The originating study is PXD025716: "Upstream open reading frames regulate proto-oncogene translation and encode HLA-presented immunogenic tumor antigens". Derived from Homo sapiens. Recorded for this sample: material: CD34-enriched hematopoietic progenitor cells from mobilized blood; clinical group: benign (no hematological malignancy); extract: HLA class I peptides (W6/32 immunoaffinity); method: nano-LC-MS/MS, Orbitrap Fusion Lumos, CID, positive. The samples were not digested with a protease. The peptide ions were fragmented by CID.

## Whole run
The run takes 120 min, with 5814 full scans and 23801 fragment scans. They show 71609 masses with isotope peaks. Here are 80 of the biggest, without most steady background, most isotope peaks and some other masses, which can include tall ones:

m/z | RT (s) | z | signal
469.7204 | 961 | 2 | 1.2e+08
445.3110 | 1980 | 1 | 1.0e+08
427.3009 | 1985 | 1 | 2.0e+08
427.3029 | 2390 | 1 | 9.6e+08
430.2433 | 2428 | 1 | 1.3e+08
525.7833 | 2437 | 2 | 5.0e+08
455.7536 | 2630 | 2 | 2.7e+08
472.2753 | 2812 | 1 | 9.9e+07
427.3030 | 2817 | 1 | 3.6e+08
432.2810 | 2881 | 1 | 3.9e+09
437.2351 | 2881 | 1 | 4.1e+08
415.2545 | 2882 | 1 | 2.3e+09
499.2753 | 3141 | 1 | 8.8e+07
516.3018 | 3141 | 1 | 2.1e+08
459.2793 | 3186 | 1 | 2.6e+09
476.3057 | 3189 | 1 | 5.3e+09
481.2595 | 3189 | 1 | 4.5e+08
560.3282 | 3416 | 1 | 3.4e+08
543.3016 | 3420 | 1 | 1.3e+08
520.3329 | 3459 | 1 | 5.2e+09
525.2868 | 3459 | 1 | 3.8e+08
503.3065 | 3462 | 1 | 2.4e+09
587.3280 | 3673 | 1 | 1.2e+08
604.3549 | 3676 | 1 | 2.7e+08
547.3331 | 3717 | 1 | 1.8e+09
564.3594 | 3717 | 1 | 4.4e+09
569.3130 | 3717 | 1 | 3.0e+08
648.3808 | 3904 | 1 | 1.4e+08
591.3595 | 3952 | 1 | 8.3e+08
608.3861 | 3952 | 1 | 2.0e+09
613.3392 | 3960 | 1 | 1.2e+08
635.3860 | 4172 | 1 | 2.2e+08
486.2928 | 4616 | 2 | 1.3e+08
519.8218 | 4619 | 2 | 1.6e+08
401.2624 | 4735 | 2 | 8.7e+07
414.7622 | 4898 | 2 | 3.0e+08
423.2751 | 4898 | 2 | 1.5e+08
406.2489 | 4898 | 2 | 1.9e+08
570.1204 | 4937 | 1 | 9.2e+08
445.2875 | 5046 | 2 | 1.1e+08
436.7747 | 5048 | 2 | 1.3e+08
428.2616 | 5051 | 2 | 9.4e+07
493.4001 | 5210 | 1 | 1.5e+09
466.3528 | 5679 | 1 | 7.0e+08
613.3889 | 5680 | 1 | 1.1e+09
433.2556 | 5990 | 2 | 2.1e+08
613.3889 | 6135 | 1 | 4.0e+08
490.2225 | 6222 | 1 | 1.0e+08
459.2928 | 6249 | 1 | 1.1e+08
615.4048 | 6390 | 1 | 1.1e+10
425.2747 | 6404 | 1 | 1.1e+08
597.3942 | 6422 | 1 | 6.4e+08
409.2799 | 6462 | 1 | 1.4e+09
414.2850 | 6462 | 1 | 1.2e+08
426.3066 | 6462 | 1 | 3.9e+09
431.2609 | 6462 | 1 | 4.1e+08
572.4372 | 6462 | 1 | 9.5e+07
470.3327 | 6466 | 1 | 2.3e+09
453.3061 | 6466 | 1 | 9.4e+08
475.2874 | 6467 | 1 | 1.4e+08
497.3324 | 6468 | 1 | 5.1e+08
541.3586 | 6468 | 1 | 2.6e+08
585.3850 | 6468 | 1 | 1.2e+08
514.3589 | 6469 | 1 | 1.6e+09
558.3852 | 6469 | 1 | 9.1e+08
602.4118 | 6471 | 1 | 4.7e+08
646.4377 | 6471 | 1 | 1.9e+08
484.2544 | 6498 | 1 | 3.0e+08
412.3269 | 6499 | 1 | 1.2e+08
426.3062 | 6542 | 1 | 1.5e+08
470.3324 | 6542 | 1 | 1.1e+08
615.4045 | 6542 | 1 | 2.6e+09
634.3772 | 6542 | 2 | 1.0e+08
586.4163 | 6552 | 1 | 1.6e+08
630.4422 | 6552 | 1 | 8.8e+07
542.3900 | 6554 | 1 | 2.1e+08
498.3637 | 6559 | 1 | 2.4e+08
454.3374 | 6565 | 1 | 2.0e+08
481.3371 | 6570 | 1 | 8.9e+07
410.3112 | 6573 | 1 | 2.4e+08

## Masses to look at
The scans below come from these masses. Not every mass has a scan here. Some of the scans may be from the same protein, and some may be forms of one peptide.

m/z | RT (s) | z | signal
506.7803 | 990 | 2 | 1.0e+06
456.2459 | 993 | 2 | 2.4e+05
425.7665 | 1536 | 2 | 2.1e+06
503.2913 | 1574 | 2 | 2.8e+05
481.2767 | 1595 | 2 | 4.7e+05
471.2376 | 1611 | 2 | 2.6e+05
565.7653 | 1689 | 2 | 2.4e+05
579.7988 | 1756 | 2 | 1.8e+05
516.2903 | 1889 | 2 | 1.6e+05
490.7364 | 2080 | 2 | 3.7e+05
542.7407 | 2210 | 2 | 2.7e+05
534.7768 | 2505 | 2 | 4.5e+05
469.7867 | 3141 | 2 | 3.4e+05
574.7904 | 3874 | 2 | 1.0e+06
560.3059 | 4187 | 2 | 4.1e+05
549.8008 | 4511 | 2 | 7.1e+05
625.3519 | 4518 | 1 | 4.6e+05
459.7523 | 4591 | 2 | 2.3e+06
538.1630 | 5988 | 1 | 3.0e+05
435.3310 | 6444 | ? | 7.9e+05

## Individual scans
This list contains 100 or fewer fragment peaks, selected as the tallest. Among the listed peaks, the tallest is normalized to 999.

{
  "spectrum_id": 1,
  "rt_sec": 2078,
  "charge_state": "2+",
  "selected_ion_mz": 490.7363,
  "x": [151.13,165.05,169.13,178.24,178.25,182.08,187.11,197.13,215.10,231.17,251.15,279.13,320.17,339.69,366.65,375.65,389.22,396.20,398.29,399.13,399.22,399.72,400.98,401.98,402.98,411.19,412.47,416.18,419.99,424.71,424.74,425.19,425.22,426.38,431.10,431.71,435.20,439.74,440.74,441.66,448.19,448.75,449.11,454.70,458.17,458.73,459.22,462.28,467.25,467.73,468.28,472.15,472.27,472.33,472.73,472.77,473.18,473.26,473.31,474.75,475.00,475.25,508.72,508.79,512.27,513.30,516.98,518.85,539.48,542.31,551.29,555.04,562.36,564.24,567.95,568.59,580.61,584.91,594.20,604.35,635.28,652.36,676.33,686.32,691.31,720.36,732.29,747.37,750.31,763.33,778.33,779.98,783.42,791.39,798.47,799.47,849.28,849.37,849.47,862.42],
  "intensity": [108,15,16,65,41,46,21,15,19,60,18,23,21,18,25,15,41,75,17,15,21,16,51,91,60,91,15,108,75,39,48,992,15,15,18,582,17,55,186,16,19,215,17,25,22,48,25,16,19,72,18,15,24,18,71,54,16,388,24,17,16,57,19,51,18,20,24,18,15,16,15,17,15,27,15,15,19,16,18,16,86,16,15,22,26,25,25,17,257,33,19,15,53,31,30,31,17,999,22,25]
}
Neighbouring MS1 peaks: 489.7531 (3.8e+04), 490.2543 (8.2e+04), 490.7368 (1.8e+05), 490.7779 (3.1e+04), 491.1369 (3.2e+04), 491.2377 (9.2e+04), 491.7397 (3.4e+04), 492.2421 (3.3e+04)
What each peak is:
231.17	y2+ +VL
320.17	b2+ +YR
435.20	b3+ +D
564.24	b4+ +E
635.28	b5+ +A
750.31	b6+ +D
375.65	b6++
849.37	b7+ +V
425.19	b7++
399.22	y4-H2O+
732.29	b6-H2O+
366.65	b6-H2O++
416.18	b7-H2O++
187.11	int DV-CO
215.10	int DV
Interpretation: YRDEADVL 0.90
Source protein: Neutral alpha-glucosidase AB (GANAB, Q14697)
Likely co-fragmented peptide: VPASLTTKY, 2+, precursor 490.28. Ions: y1+ 182.08, b2+ 197.13, b5+ 468.28, y4+ 512.27, y7+ 783.42, b8+ 798.47

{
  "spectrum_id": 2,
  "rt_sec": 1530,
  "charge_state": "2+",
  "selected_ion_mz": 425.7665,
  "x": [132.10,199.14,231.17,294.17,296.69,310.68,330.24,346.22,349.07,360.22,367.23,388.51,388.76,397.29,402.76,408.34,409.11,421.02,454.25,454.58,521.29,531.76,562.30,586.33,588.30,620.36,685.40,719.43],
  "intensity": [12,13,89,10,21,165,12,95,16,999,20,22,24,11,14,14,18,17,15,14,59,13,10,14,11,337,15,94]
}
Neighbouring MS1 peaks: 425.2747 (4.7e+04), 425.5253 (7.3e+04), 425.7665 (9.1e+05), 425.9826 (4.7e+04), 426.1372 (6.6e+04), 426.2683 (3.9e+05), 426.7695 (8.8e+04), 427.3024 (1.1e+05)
What each peak is:
132.10	y1+ +L
231.17	y2+ +V
330.24	y3+ +V
294.17	b2+ +HR
521.29	b5+ +GAV
620.36	b6+ +V
310.68	b6++
719.43	b7+ +V
360.22	b7++
199.14	int VV
Interpretation: HRGAVVVL 0.90
Source protein: Protein unc-45 homolog A (UNC45A, Q9H3U1)

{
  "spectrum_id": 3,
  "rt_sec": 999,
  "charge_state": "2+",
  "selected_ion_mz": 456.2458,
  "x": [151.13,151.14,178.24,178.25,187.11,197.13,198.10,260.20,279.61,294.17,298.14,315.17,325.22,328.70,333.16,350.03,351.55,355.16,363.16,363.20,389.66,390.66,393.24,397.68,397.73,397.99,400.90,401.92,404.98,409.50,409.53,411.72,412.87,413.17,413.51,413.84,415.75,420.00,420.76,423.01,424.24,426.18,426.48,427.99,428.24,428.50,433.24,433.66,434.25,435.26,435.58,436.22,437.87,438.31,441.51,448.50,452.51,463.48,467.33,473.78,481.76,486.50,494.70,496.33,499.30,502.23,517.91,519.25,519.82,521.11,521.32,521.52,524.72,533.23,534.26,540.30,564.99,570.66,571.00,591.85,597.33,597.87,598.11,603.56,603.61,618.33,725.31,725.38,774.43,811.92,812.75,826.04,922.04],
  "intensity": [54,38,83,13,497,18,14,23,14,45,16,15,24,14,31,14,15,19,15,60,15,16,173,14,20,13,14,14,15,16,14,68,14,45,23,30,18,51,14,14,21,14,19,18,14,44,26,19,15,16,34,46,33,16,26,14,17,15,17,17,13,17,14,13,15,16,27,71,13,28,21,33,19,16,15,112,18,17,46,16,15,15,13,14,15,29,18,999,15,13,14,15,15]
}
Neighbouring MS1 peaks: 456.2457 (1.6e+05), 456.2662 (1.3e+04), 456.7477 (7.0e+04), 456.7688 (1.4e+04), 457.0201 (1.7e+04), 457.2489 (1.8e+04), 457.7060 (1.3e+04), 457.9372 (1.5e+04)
What each peak is:
187.11	y2+ +PA
315.17	y3+ +Q
519.25	y5+ +FG
618.33	y6+ +V
294.17	b2+ +RH
393.24	b3+ +V
540.30	b4+ +F
597.33	b5+ +G
725.38	b6+ +Q
363.20	b6++
411.72	b7++ +P
298.14	y3-NH3+
355.16	y4-NH3+
502.23	y5-NH3+
333.16	int FGQ
Interpretation: RHVFGQPA 0.99
Source protein: Coronin-1A (CORO1A, P31146)

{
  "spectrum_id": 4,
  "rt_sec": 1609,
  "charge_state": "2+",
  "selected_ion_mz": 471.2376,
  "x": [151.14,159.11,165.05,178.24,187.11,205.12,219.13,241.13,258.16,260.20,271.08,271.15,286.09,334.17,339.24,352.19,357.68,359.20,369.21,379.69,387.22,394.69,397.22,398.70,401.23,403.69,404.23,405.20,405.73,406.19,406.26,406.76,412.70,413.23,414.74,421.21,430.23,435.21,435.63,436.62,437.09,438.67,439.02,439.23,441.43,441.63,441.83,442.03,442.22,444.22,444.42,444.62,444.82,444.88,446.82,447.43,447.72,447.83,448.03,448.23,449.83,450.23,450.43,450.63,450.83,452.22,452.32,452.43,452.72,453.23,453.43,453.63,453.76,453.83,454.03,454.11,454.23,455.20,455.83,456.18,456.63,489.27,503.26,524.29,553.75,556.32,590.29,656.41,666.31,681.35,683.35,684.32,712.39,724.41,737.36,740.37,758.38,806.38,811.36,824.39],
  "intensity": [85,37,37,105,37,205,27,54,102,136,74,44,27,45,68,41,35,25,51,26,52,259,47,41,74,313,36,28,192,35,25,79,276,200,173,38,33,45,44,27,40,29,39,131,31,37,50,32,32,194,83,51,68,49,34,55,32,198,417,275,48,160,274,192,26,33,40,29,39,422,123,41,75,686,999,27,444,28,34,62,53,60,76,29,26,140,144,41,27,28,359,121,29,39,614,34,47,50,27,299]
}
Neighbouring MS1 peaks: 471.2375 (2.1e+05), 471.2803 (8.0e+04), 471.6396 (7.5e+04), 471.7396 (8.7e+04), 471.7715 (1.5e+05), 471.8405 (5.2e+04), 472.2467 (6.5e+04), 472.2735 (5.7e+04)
What each peak is:
205.12	y2+ +SV
352.19	y3+ +F
684.32	y7+
258.16	b2+ +TR
359.20	b3+ +T
503.26	b5+ +GS
590.29	b6+ +S
737.36	b7+ +F
824.39	b8+ +S
412.70	b8++
187.11	y2-H2O+
334.17	y3-H2O+
421.21	y4-H2O+
666.31	y7-H2O+
241.13	b2-NH3+
806.38	b8-H2O+
403.69	b8-H2O++
Interpretation: TRTGSSFSV 0.99
Source protein: Acyl-coenzyme A thioesterase 8 (ACOT8, O14734)

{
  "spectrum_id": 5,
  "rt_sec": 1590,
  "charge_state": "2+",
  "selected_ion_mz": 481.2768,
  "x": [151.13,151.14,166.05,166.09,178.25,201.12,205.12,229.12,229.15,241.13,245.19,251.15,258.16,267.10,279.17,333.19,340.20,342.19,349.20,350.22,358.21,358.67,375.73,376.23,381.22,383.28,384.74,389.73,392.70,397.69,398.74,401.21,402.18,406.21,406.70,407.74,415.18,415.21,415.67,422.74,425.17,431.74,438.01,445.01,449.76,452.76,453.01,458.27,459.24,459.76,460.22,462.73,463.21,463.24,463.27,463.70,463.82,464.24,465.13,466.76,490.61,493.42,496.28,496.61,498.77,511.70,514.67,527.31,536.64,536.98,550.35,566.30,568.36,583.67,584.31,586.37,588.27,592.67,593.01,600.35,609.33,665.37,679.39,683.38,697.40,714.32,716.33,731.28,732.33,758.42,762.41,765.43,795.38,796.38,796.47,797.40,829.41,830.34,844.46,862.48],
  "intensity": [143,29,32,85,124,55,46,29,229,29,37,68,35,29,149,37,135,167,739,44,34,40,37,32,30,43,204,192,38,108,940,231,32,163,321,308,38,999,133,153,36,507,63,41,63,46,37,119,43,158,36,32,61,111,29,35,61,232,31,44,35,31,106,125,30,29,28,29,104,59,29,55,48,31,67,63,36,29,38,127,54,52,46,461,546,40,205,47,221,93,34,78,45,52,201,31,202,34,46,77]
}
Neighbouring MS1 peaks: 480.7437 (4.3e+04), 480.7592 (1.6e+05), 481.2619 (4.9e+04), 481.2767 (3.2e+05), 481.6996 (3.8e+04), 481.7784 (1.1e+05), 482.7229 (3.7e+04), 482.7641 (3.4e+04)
What each peak is:
166.09	y1+ +F
279.17	y2+ +L
609.33	y5+ +KSD
765.43	y6+ +R
862.48	y7+ +P
431.74	y7++
568.36	b5+
683.38	b6+ +D
342.19	b6++
796.47	b7+ +L
398.74	b7++
844.46	y7-H2O+
422.74	y7-H2O++
550.35	b5-H2O+
665.37	b6-H2O+
333.19	b6-H2O++
389.73	b7-H2O++
584.31	int PRKSD
697.40	int PRKSDL
Interpretation: VPRKSDLF 0.99
Source protein: Coronin-1A (CORO1A, P31146) (or a close relative)

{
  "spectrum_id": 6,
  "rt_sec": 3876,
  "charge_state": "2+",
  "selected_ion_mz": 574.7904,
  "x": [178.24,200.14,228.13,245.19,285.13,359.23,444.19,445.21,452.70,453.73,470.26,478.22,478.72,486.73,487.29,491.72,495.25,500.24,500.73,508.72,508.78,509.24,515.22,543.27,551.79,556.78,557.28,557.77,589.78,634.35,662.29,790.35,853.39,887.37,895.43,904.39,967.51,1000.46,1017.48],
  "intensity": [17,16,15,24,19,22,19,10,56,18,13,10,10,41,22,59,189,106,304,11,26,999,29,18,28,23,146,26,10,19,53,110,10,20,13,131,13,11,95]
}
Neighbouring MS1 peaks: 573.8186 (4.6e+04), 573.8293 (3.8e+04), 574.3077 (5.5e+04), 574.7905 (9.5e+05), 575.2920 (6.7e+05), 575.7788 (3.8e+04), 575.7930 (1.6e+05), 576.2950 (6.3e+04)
What each peak is:
245.19	y2+ +LL
359.23	y3+ +N
487.29	y4+ +Q
634.35	y5+ +F
285.13	b2+ +FH
515.22	b4+ +TE
662.29	b5+ +F
790.35	b6+ +Q
904.39	b7+ +N
452.70	b7++
1017.48	b8+ +L
509.24	b8++
470.26	y4-NH3+
887.37	b7-NH3+
444.19	b7-NH3++
1000.46	b8-NH3+
500.24	b8-H2O++
500.73	b8-NH3++
200.14	int NL-CO
228.13	int NL
Interpretation: FHTEFQNLL 0.99
Source protein: Cullin-1 (CUL1, Q13616)

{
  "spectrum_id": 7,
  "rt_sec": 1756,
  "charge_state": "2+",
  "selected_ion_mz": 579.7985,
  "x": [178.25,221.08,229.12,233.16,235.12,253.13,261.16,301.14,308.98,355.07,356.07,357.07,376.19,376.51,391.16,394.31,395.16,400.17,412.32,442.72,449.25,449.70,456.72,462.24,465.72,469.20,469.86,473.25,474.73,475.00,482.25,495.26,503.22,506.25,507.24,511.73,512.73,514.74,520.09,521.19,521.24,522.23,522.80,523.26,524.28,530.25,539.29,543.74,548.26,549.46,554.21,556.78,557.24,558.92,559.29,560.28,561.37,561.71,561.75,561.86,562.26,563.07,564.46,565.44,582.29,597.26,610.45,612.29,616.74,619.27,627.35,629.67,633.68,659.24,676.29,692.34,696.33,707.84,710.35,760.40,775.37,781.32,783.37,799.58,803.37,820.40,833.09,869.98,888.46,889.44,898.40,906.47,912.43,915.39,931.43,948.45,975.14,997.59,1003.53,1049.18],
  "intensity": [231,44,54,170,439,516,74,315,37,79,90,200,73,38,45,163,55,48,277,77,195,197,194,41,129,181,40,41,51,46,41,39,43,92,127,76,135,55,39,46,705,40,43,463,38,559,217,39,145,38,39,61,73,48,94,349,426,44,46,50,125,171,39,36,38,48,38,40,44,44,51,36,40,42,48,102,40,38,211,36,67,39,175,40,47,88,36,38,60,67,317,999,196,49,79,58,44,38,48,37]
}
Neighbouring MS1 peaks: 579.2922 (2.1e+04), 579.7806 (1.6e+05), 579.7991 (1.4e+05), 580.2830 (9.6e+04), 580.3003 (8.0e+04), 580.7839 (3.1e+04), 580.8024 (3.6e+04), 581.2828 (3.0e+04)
What each peak is:
253.13	y2+ +PH
449.25	y4+ +PV
692.34	y6+ +DQ
820.40	y7+ +Q
948.45	y8+ +Q
474.73	y8++
523.26	y9++ +P
582.29	b5+
710.35	b6+ +Q
906.47	b8+ +PV
1003.53	b9+ +P
235.12	y2-H2O+
560.28	y5-NH3+
803.37	y7-NH3+
931.43	y8-NH3+
465.72	y8-H2O++
514.74	y9-NH3++
888.46	b8-H2O+
889.44	b8-NH3+
469.20	int PQQD
597.26	int PQQDQ
Interpretation: LPQQDQPVPH 0.99
Source protein: Myeloblastin (PRTN3, P24158)
Likely co-fragmented peptide: FLDNERHEV, 2+, precursor 579.78. Ions: b2+ 261.16, b3+ 376.19, b5+ 619.27, b6+ 775.37, y6+ 783.37, y7+ 898.40, b7+ 912.43

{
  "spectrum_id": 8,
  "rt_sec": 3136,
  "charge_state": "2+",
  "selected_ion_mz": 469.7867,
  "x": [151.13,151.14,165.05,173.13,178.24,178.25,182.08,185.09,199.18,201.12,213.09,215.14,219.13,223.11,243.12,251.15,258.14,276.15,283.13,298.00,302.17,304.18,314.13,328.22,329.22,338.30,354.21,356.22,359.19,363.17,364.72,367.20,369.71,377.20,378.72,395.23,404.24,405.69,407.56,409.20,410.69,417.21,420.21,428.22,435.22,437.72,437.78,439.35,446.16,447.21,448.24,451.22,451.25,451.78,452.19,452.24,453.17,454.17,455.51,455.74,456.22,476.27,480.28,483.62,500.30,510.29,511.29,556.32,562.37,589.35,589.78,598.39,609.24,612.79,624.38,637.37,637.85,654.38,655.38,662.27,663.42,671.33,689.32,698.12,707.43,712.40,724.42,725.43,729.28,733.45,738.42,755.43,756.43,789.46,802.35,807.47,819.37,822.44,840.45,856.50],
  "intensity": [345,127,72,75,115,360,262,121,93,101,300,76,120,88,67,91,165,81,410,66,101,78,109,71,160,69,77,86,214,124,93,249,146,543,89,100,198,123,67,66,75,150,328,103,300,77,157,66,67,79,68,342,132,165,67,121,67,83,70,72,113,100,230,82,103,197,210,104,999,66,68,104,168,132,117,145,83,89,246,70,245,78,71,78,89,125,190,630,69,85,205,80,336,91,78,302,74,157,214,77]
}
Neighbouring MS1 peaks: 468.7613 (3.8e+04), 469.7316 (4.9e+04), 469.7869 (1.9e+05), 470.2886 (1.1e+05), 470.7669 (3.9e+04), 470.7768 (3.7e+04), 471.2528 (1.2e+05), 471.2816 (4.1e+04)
What each peak is:
219.13	y2+ +SL
276.15	y3+ +G
377.20	y4+ +T
476.27	y5+ +V
589.35	y6+ +L
251.15	b2+ +IH
562.37	b5+ +VLV
663.42	b6+ +T
807.47	b8+ +GS
404.24	b8++
201.12	y2-H2O+
258.14	y3-H2O+
359.19	y4-H2O+
789.46	b8-H2O+
395.23	b8-H2O++
Interpretation: IHVLVTGSL 0.98
Source protein: Folylpolyglutamate synthase, mitochondrial (FPGS, Q05932)

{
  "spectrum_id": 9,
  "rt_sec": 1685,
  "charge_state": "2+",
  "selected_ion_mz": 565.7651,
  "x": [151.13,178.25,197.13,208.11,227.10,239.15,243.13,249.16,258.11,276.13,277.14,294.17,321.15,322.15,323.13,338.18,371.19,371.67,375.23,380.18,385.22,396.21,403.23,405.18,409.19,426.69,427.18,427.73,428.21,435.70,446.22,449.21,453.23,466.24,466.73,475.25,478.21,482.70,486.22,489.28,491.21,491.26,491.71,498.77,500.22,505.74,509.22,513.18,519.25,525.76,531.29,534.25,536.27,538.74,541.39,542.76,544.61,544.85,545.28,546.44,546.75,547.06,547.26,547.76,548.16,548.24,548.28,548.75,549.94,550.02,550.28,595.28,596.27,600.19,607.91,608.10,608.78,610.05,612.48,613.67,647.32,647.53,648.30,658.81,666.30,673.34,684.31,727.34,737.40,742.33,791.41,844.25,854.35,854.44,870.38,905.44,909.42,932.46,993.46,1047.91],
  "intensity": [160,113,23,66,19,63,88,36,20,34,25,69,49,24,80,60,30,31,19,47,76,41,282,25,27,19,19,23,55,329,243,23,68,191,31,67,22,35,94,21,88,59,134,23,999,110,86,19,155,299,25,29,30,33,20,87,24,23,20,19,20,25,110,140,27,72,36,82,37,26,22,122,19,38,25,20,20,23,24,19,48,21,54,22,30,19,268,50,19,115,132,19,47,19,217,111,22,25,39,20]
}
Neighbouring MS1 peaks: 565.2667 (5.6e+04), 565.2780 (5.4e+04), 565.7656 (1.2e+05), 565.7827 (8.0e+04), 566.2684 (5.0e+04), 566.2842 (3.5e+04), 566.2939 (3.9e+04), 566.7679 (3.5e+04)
What each peak is:
536.27	y4+
993.46	y8+
294.17	b2+ +HR
409.19	b3+ +D
742.33	b6+ +GEF
371.67	b6++
870.38	b7+ +Q
435.70	b7++
500.22	b8++ +E
243.13	y2-H2O+
371.19	y3-H2O+
277.14	b2-NH3+
426.69	b7-H2O++
427.18	b7-NH3++
491.21	b8-H2O++
491.71	b8-NH3++
405.18	int EFQ
Interpretation: HRDGEFQEL 0.99
Source protein: Mediator of RNA polymerase II transcription subunit 4 (MED4, Q9NPJ6)

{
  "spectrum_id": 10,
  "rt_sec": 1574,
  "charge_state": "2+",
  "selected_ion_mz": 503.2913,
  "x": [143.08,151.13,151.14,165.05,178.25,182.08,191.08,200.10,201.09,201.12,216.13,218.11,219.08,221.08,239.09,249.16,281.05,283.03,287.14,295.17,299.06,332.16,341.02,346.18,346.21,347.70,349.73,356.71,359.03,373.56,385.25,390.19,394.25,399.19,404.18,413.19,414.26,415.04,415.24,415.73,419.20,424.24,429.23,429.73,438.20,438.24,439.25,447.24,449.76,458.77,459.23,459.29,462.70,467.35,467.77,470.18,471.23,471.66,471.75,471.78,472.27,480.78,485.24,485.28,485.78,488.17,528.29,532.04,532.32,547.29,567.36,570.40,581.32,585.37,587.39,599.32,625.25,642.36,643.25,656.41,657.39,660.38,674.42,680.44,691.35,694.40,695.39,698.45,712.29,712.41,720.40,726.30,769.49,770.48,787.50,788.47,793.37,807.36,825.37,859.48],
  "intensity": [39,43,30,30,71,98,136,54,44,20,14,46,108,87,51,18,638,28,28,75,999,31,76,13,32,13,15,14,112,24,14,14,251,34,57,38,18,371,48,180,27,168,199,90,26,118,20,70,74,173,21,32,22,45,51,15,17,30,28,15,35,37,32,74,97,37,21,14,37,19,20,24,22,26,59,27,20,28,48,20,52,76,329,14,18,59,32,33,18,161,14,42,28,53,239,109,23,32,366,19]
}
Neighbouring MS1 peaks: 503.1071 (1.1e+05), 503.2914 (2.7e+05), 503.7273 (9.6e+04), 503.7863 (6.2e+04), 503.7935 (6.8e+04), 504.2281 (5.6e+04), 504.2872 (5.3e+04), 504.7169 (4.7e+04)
What each peak is:
218.11	y2+ +QA
346.21	y3+ +K
459.29	y4+ +L
587.39	y5+ +K
674.42	y6+ +S
787.50	y7+ +I
394.25	y7++
219.08	b2+ +SM
332.16	b3+ +I
419.20	b4+ +S
547.29	b5+ +K
660.38	b6+ +L
788.47	b7+ +K
458.77	b8++ +Q
200.10	y2-H2O+
201.09	y2-NH3+
656.41	y6-H2O+
657.39	y6-NH3+
769.49	y7-H2O+
770.48	y7-NH3+
385.25	y7-H2O++
642.36	b6-H2O+
449.76	b8-H2O++
191.08	a2+
Interpretation: SMISKLKQA 0.99
Source protein: Cullin-1 (CUL1, Q13616)

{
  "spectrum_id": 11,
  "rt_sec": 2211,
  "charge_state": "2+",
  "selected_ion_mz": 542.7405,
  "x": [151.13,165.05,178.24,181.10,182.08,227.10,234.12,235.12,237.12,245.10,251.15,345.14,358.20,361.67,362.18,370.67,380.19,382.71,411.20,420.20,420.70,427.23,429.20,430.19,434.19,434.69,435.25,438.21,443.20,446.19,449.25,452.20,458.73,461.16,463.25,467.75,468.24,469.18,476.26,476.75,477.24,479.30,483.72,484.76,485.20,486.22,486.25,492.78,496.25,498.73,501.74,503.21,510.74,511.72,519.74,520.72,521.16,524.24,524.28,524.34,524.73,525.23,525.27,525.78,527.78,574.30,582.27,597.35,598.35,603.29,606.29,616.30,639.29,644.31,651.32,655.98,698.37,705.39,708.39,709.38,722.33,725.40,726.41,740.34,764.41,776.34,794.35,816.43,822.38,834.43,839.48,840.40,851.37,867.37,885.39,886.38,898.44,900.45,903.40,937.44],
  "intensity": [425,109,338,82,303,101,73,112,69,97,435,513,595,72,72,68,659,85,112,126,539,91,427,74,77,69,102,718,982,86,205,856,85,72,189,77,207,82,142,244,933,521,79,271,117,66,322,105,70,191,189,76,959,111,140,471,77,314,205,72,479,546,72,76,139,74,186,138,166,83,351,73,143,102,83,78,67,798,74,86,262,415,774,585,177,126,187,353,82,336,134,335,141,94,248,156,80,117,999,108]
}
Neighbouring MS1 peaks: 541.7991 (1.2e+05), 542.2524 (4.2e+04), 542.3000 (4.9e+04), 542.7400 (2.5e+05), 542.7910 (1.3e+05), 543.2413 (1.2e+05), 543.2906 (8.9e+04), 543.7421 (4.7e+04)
What each peak is:
182.08	y1+ +Y
345.14	y2+ +Y
446.19	y3+ +T
503.21	y4+ +G
616.30	y5+ +L
840.40	y7+ +SH
937.44	y8+ +P
245.10	b2+ +M[Oxidation]P
469.18	b4+ +SH
582.27	b5+ +L
639.29	b6+ +G
740.34	b7+ +T
370.67	b7++
903.40	b8+ +Y
452.20	b8++
485.20	y4-H2O+
822.38	y7-H2O+
181.10	b2-CH4SO+
722.33	b7-H2O+
361.67	b7-H2O++
885.39	b8-H2O+
443.20	b8-H2O++
510.74	precursor-CH4SO++
Interpretation: M[Oxidation]PSHLGTYY 0.99
Source protein: Transcriptional regulator ERG (ERG, P11308)
Likely co-fragmented peptide: IHEPEPHIL, 2+, precursor 542.79. Ions: b2+ 251.15, b3+ 380.19, b4+ 477.24, y4+ 479.30, b5+ 606.29, y6+ 705.39, y7+ 834.43

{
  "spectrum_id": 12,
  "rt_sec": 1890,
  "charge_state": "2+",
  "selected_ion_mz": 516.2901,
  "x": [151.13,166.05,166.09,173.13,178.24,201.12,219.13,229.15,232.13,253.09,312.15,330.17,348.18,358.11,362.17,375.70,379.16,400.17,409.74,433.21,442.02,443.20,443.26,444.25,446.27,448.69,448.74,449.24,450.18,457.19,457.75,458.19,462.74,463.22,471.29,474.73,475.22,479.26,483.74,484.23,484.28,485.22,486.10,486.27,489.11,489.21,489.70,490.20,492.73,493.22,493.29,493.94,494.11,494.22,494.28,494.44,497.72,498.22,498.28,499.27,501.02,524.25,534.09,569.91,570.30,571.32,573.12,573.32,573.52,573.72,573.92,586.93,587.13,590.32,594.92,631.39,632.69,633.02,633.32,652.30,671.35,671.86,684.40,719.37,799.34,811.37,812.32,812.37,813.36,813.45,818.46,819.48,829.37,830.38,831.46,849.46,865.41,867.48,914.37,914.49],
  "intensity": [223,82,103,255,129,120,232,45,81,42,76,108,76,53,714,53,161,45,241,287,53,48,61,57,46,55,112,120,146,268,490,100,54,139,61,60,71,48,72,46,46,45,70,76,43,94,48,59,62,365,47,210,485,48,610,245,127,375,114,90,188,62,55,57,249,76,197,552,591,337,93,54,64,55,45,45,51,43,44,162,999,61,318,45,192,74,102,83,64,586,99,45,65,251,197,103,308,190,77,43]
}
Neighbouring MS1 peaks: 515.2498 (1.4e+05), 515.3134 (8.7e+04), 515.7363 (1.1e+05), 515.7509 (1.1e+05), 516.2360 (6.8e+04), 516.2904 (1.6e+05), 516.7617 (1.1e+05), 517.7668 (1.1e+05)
What each peak is:
219.13	y2+ +TV
348.18	y3+ +E
831.46	y7+
201.12	b2+ +SL
571.32	b5+ +NKQ
684.40	b6+ +I
813.45	b7+ +E
914.49	b8+ +T
457.75	b8++
330.17	y3-H2O+
448.74	b8-H2O++
449.24	b8-NH3++
173.13	a2+
Interpretation: SLNKQIETV 0.99
Source protein: Protein CIP2A (CIP2A, Q8TCG1)
Likely co-fragmented peptide: DHASIQM[Oxidation]NV, 2+, precursor 515.73. Ions: y2+ 232.13, b2+ 253.09, y3+ 379.16, b5+ 524.25, b6+ 652.30, b7+ 799.34

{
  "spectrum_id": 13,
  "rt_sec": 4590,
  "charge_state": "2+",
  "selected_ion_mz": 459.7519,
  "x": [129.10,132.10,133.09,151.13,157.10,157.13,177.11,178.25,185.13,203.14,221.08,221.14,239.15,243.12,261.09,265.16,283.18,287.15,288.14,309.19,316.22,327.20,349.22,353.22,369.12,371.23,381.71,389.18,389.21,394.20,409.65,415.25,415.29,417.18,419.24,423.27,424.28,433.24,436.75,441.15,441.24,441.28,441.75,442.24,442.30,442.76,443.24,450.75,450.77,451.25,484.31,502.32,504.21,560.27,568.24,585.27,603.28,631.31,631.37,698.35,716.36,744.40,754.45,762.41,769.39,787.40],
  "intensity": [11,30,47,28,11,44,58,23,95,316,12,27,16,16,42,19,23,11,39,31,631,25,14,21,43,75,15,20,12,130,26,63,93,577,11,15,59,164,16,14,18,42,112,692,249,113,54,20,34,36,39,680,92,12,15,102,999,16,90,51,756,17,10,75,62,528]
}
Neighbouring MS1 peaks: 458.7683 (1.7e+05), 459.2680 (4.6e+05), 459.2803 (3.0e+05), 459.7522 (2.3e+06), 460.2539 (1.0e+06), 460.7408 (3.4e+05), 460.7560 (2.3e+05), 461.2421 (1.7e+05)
What each peak is:
132.10	y1+ +L
203.14	y2+ +A
316.22	y3+ +I
415.29	y4+ +V
502.32	y5+ +S
631.37	y6+ +E
762.41	y7+ +M
157.10	b2+ +GV
288.14	b3+ +M
417.18	b4+ +E
504.21	b5+ +S
603.28	b6+ +V
716.36	b7+ +I
787.40	b8+ +A
185.13	y2-H2O+
484.31	y5-H2O+
744.40	y7-H2O+
585.27	b6-H2O+
698.35	b7-H2O+
769.39	b8-H2O+
129.10	a2+
389.18	a4+
450.75	precursor-H2O++
261.09	int ME
371.23	int SVIA
Interpretation: GVMESVIAL 0.99
Source protein: Protein unc-45 homolog A (UNC45A, Q9H3U1)

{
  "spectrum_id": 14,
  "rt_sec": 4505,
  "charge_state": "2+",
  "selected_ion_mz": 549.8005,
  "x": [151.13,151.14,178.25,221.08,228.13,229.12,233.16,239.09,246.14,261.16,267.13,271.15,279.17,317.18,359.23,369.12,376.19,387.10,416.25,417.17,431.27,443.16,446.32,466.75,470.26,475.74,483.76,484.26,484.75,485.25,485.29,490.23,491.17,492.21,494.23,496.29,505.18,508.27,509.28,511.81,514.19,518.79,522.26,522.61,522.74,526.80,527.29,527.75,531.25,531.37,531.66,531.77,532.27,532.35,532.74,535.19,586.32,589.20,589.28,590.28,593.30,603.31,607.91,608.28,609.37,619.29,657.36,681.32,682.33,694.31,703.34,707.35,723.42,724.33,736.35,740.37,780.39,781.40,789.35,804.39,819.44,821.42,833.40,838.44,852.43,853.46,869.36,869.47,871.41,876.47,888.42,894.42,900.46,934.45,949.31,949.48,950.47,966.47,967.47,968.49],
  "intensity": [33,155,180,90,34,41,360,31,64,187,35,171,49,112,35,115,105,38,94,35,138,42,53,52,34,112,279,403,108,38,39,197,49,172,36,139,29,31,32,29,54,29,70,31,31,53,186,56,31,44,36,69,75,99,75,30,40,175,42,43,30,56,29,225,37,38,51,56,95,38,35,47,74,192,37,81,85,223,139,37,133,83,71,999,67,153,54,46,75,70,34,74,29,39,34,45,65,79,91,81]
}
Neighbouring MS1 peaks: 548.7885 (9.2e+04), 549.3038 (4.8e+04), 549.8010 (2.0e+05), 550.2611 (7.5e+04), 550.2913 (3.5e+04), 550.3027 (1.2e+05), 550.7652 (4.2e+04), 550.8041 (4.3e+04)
What each peak is:
246.14	y2+ +NL
359.23	y3+ +I
496.29	y4+ +H
609.37	y5+ +L
723.42	y6+ +N
838.44	y7+ +D
261.16	b2+ +FL
376.19	b3+ +D
490.23	b4+ +N
603.31	b5+ +L
740.37	b6+ +H
853.46	b7+ +I
484.26	b8++ +N
228.13	y2-H2O+
229.12	y2-NH3+
821.42	y7-NH3+
949.48	b8-H2O+
950.47	b8-NH3+
475.74	b8-NH3++
233.16	a2+
Interpretation: FLDNLHINL 0.99
Source protein: UDP-glucose:glycoprotein glucosyltransferase 2 (UGGT2, Q9NYU1)
Likely co-fragmented peptide: FLQEYVANL, 2+, precursor 548.79. Ions: y3+ 317.18, y4+ 416.25, b5+ 681.32, b6+ 780.39

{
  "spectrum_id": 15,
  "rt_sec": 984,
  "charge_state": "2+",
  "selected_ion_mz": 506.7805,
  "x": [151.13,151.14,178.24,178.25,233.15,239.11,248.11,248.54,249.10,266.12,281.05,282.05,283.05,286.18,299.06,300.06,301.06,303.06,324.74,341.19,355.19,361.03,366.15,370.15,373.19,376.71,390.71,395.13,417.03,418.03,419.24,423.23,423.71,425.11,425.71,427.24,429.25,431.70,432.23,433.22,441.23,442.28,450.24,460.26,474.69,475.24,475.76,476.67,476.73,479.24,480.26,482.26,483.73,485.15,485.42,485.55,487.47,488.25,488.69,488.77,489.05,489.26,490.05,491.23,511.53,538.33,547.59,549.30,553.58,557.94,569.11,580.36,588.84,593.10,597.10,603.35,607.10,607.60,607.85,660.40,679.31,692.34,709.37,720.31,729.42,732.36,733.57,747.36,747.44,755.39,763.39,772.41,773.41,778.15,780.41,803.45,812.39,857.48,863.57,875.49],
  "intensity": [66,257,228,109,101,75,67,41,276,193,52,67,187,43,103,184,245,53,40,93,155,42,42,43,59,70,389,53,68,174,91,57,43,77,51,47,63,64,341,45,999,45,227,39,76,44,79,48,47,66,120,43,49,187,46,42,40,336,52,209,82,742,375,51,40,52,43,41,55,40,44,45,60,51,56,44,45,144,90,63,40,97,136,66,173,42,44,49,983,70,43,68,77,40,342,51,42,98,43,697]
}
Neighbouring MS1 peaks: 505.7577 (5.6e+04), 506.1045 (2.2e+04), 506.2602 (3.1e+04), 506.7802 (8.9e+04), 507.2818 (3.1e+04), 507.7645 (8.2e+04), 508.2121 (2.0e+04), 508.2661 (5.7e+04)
What each peak is:
233.15	y2+ +TL
660.40	y6+
747.44	y7+ +S
875.49	y8+ +Q
266.12	b2+ +HQ
709.37	b6+
355.19	b6++
780.41	b7+ +A
390.71	b7++
441.23	b8++ +T
286.18	y3-H2O+
729.42	y7-H2O+
857.48	y8-H2O+
429.25	y8-H2O++
248.11	b2-H2O+
249.10	b2-NH3+
692.34	b6-NH3+
763.39	b7-NH3+
432.23	b8-H2O++
Interpretation: HQSRTVATL 0.95
Source protein: Protein unc-45 homolog A (UNC45A, Q9H3U1)

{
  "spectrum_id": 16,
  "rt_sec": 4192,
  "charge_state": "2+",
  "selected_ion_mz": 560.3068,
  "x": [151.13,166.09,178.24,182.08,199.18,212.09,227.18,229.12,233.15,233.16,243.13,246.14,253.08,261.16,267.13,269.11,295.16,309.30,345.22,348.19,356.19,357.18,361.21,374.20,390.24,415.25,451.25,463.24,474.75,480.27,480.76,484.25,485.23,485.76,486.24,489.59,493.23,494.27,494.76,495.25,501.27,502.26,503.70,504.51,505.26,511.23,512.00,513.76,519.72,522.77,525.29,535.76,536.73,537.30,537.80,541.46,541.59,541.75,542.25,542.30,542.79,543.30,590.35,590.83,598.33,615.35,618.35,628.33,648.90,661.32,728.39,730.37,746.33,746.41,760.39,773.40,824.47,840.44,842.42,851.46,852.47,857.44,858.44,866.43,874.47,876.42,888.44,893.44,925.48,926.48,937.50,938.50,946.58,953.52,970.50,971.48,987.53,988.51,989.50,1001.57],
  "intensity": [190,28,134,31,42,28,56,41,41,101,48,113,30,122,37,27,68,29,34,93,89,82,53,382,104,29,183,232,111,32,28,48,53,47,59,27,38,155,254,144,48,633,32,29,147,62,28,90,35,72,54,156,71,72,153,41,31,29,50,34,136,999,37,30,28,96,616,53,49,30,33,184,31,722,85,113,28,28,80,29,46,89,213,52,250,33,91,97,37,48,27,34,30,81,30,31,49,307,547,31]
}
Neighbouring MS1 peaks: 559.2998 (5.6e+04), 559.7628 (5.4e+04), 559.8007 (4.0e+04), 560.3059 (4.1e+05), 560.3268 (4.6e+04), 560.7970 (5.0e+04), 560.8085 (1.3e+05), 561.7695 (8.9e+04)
What each peak is:
246.14	y2+ +NL
374.20	y3+ +Q
502.26	y4+ +Q
615.35	y5+ +L
730.37	y6+ +D
893.44	y7+ +Y
227.18	b2+ +IL
390.24	b3+ +Y
505.26	b4+ +D
618.35	b5+ +L
746.41	b6+ +Q
874.47	b7+ +Q
988.51	b8+ +N
229.12	y2-NH3+
356.19	y3-H2O+
357.18	y3-NH3+
484.25	y4-H2O+
485.23	y4-NH3+
989.50	y8-NH3+
728.39	b6-H2O+
857.44	b7-NH3+
970.50	b8-H2O+
971.48	b8-NH3+
199.18	a2+
590.35	a5+
Interpretation: ILYDLQQNL 0.99
Source protein: Intermediate conductance calcium-activated potassium channel protein 4 (KCNN4, O15554)

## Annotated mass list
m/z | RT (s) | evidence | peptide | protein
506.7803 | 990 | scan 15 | HQSRTVATL | UNC45A
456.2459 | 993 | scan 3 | RHVFGQPA | CORO1A
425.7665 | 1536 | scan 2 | HRGAVVVL | UNC45A
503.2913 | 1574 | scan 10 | SMISKLKQA | CUL1
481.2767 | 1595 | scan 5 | VPRKSDLF | CORO1A (or a close relative)
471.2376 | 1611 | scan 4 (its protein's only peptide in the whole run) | TRTGSSFSV | ACOT8 (rests on one peptide)
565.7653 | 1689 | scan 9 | HRDGEFQEL | MED4
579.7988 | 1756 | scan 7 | LPQQDQPVPH | PRTN3
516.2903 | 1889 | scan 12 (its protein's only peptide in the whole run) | SLNKQIETV | CIP2A (rests on one peptide)
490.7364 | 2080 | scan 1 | YRDEADVL | GANAB
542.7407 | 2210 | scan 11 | M[Oxidation]PSHLGTYY | ERG
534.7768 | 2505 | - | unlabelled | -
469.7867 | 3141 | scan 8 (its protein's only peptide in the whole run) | IHVLVTGSL | FPGS (rests on one peptide)
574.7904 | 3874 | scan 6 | FHTEFQNLL | CUL1
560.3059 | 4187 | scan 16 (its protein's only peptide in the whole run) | ILYDLQQNL | KCNN4 (rests on one peptide)
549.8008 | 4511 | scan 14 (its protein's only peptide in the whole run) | FLDNLHINL | UGGT2 (rests on one peptide)
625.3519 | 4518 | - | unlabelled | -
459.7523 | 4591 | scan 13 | GVMESVIAL | UNC45A
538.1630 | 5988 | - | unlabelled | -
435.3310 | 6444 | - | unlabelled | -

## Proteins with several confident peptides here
- Scans 2, 13 and 15: 3 peptides of Protein unc-45 homolog A (UNC45A, Q9H3U1). These scans cover residues 226-234, 437-445 and 880-887 of its 944 residues.
- Scans 3 and 5: 2 peptides of Coronin-1A (CORO1A, P31146). These scans cover residues 12-19 and 352-359 of its 461 residues. 1 of the peptides could also come from a close relative.
- Scans 6 and 10: 2 peptides of Cullin-1 (CUL1, Q13616). These scans cover residues 303-311 and 487-495 of its 776 residues.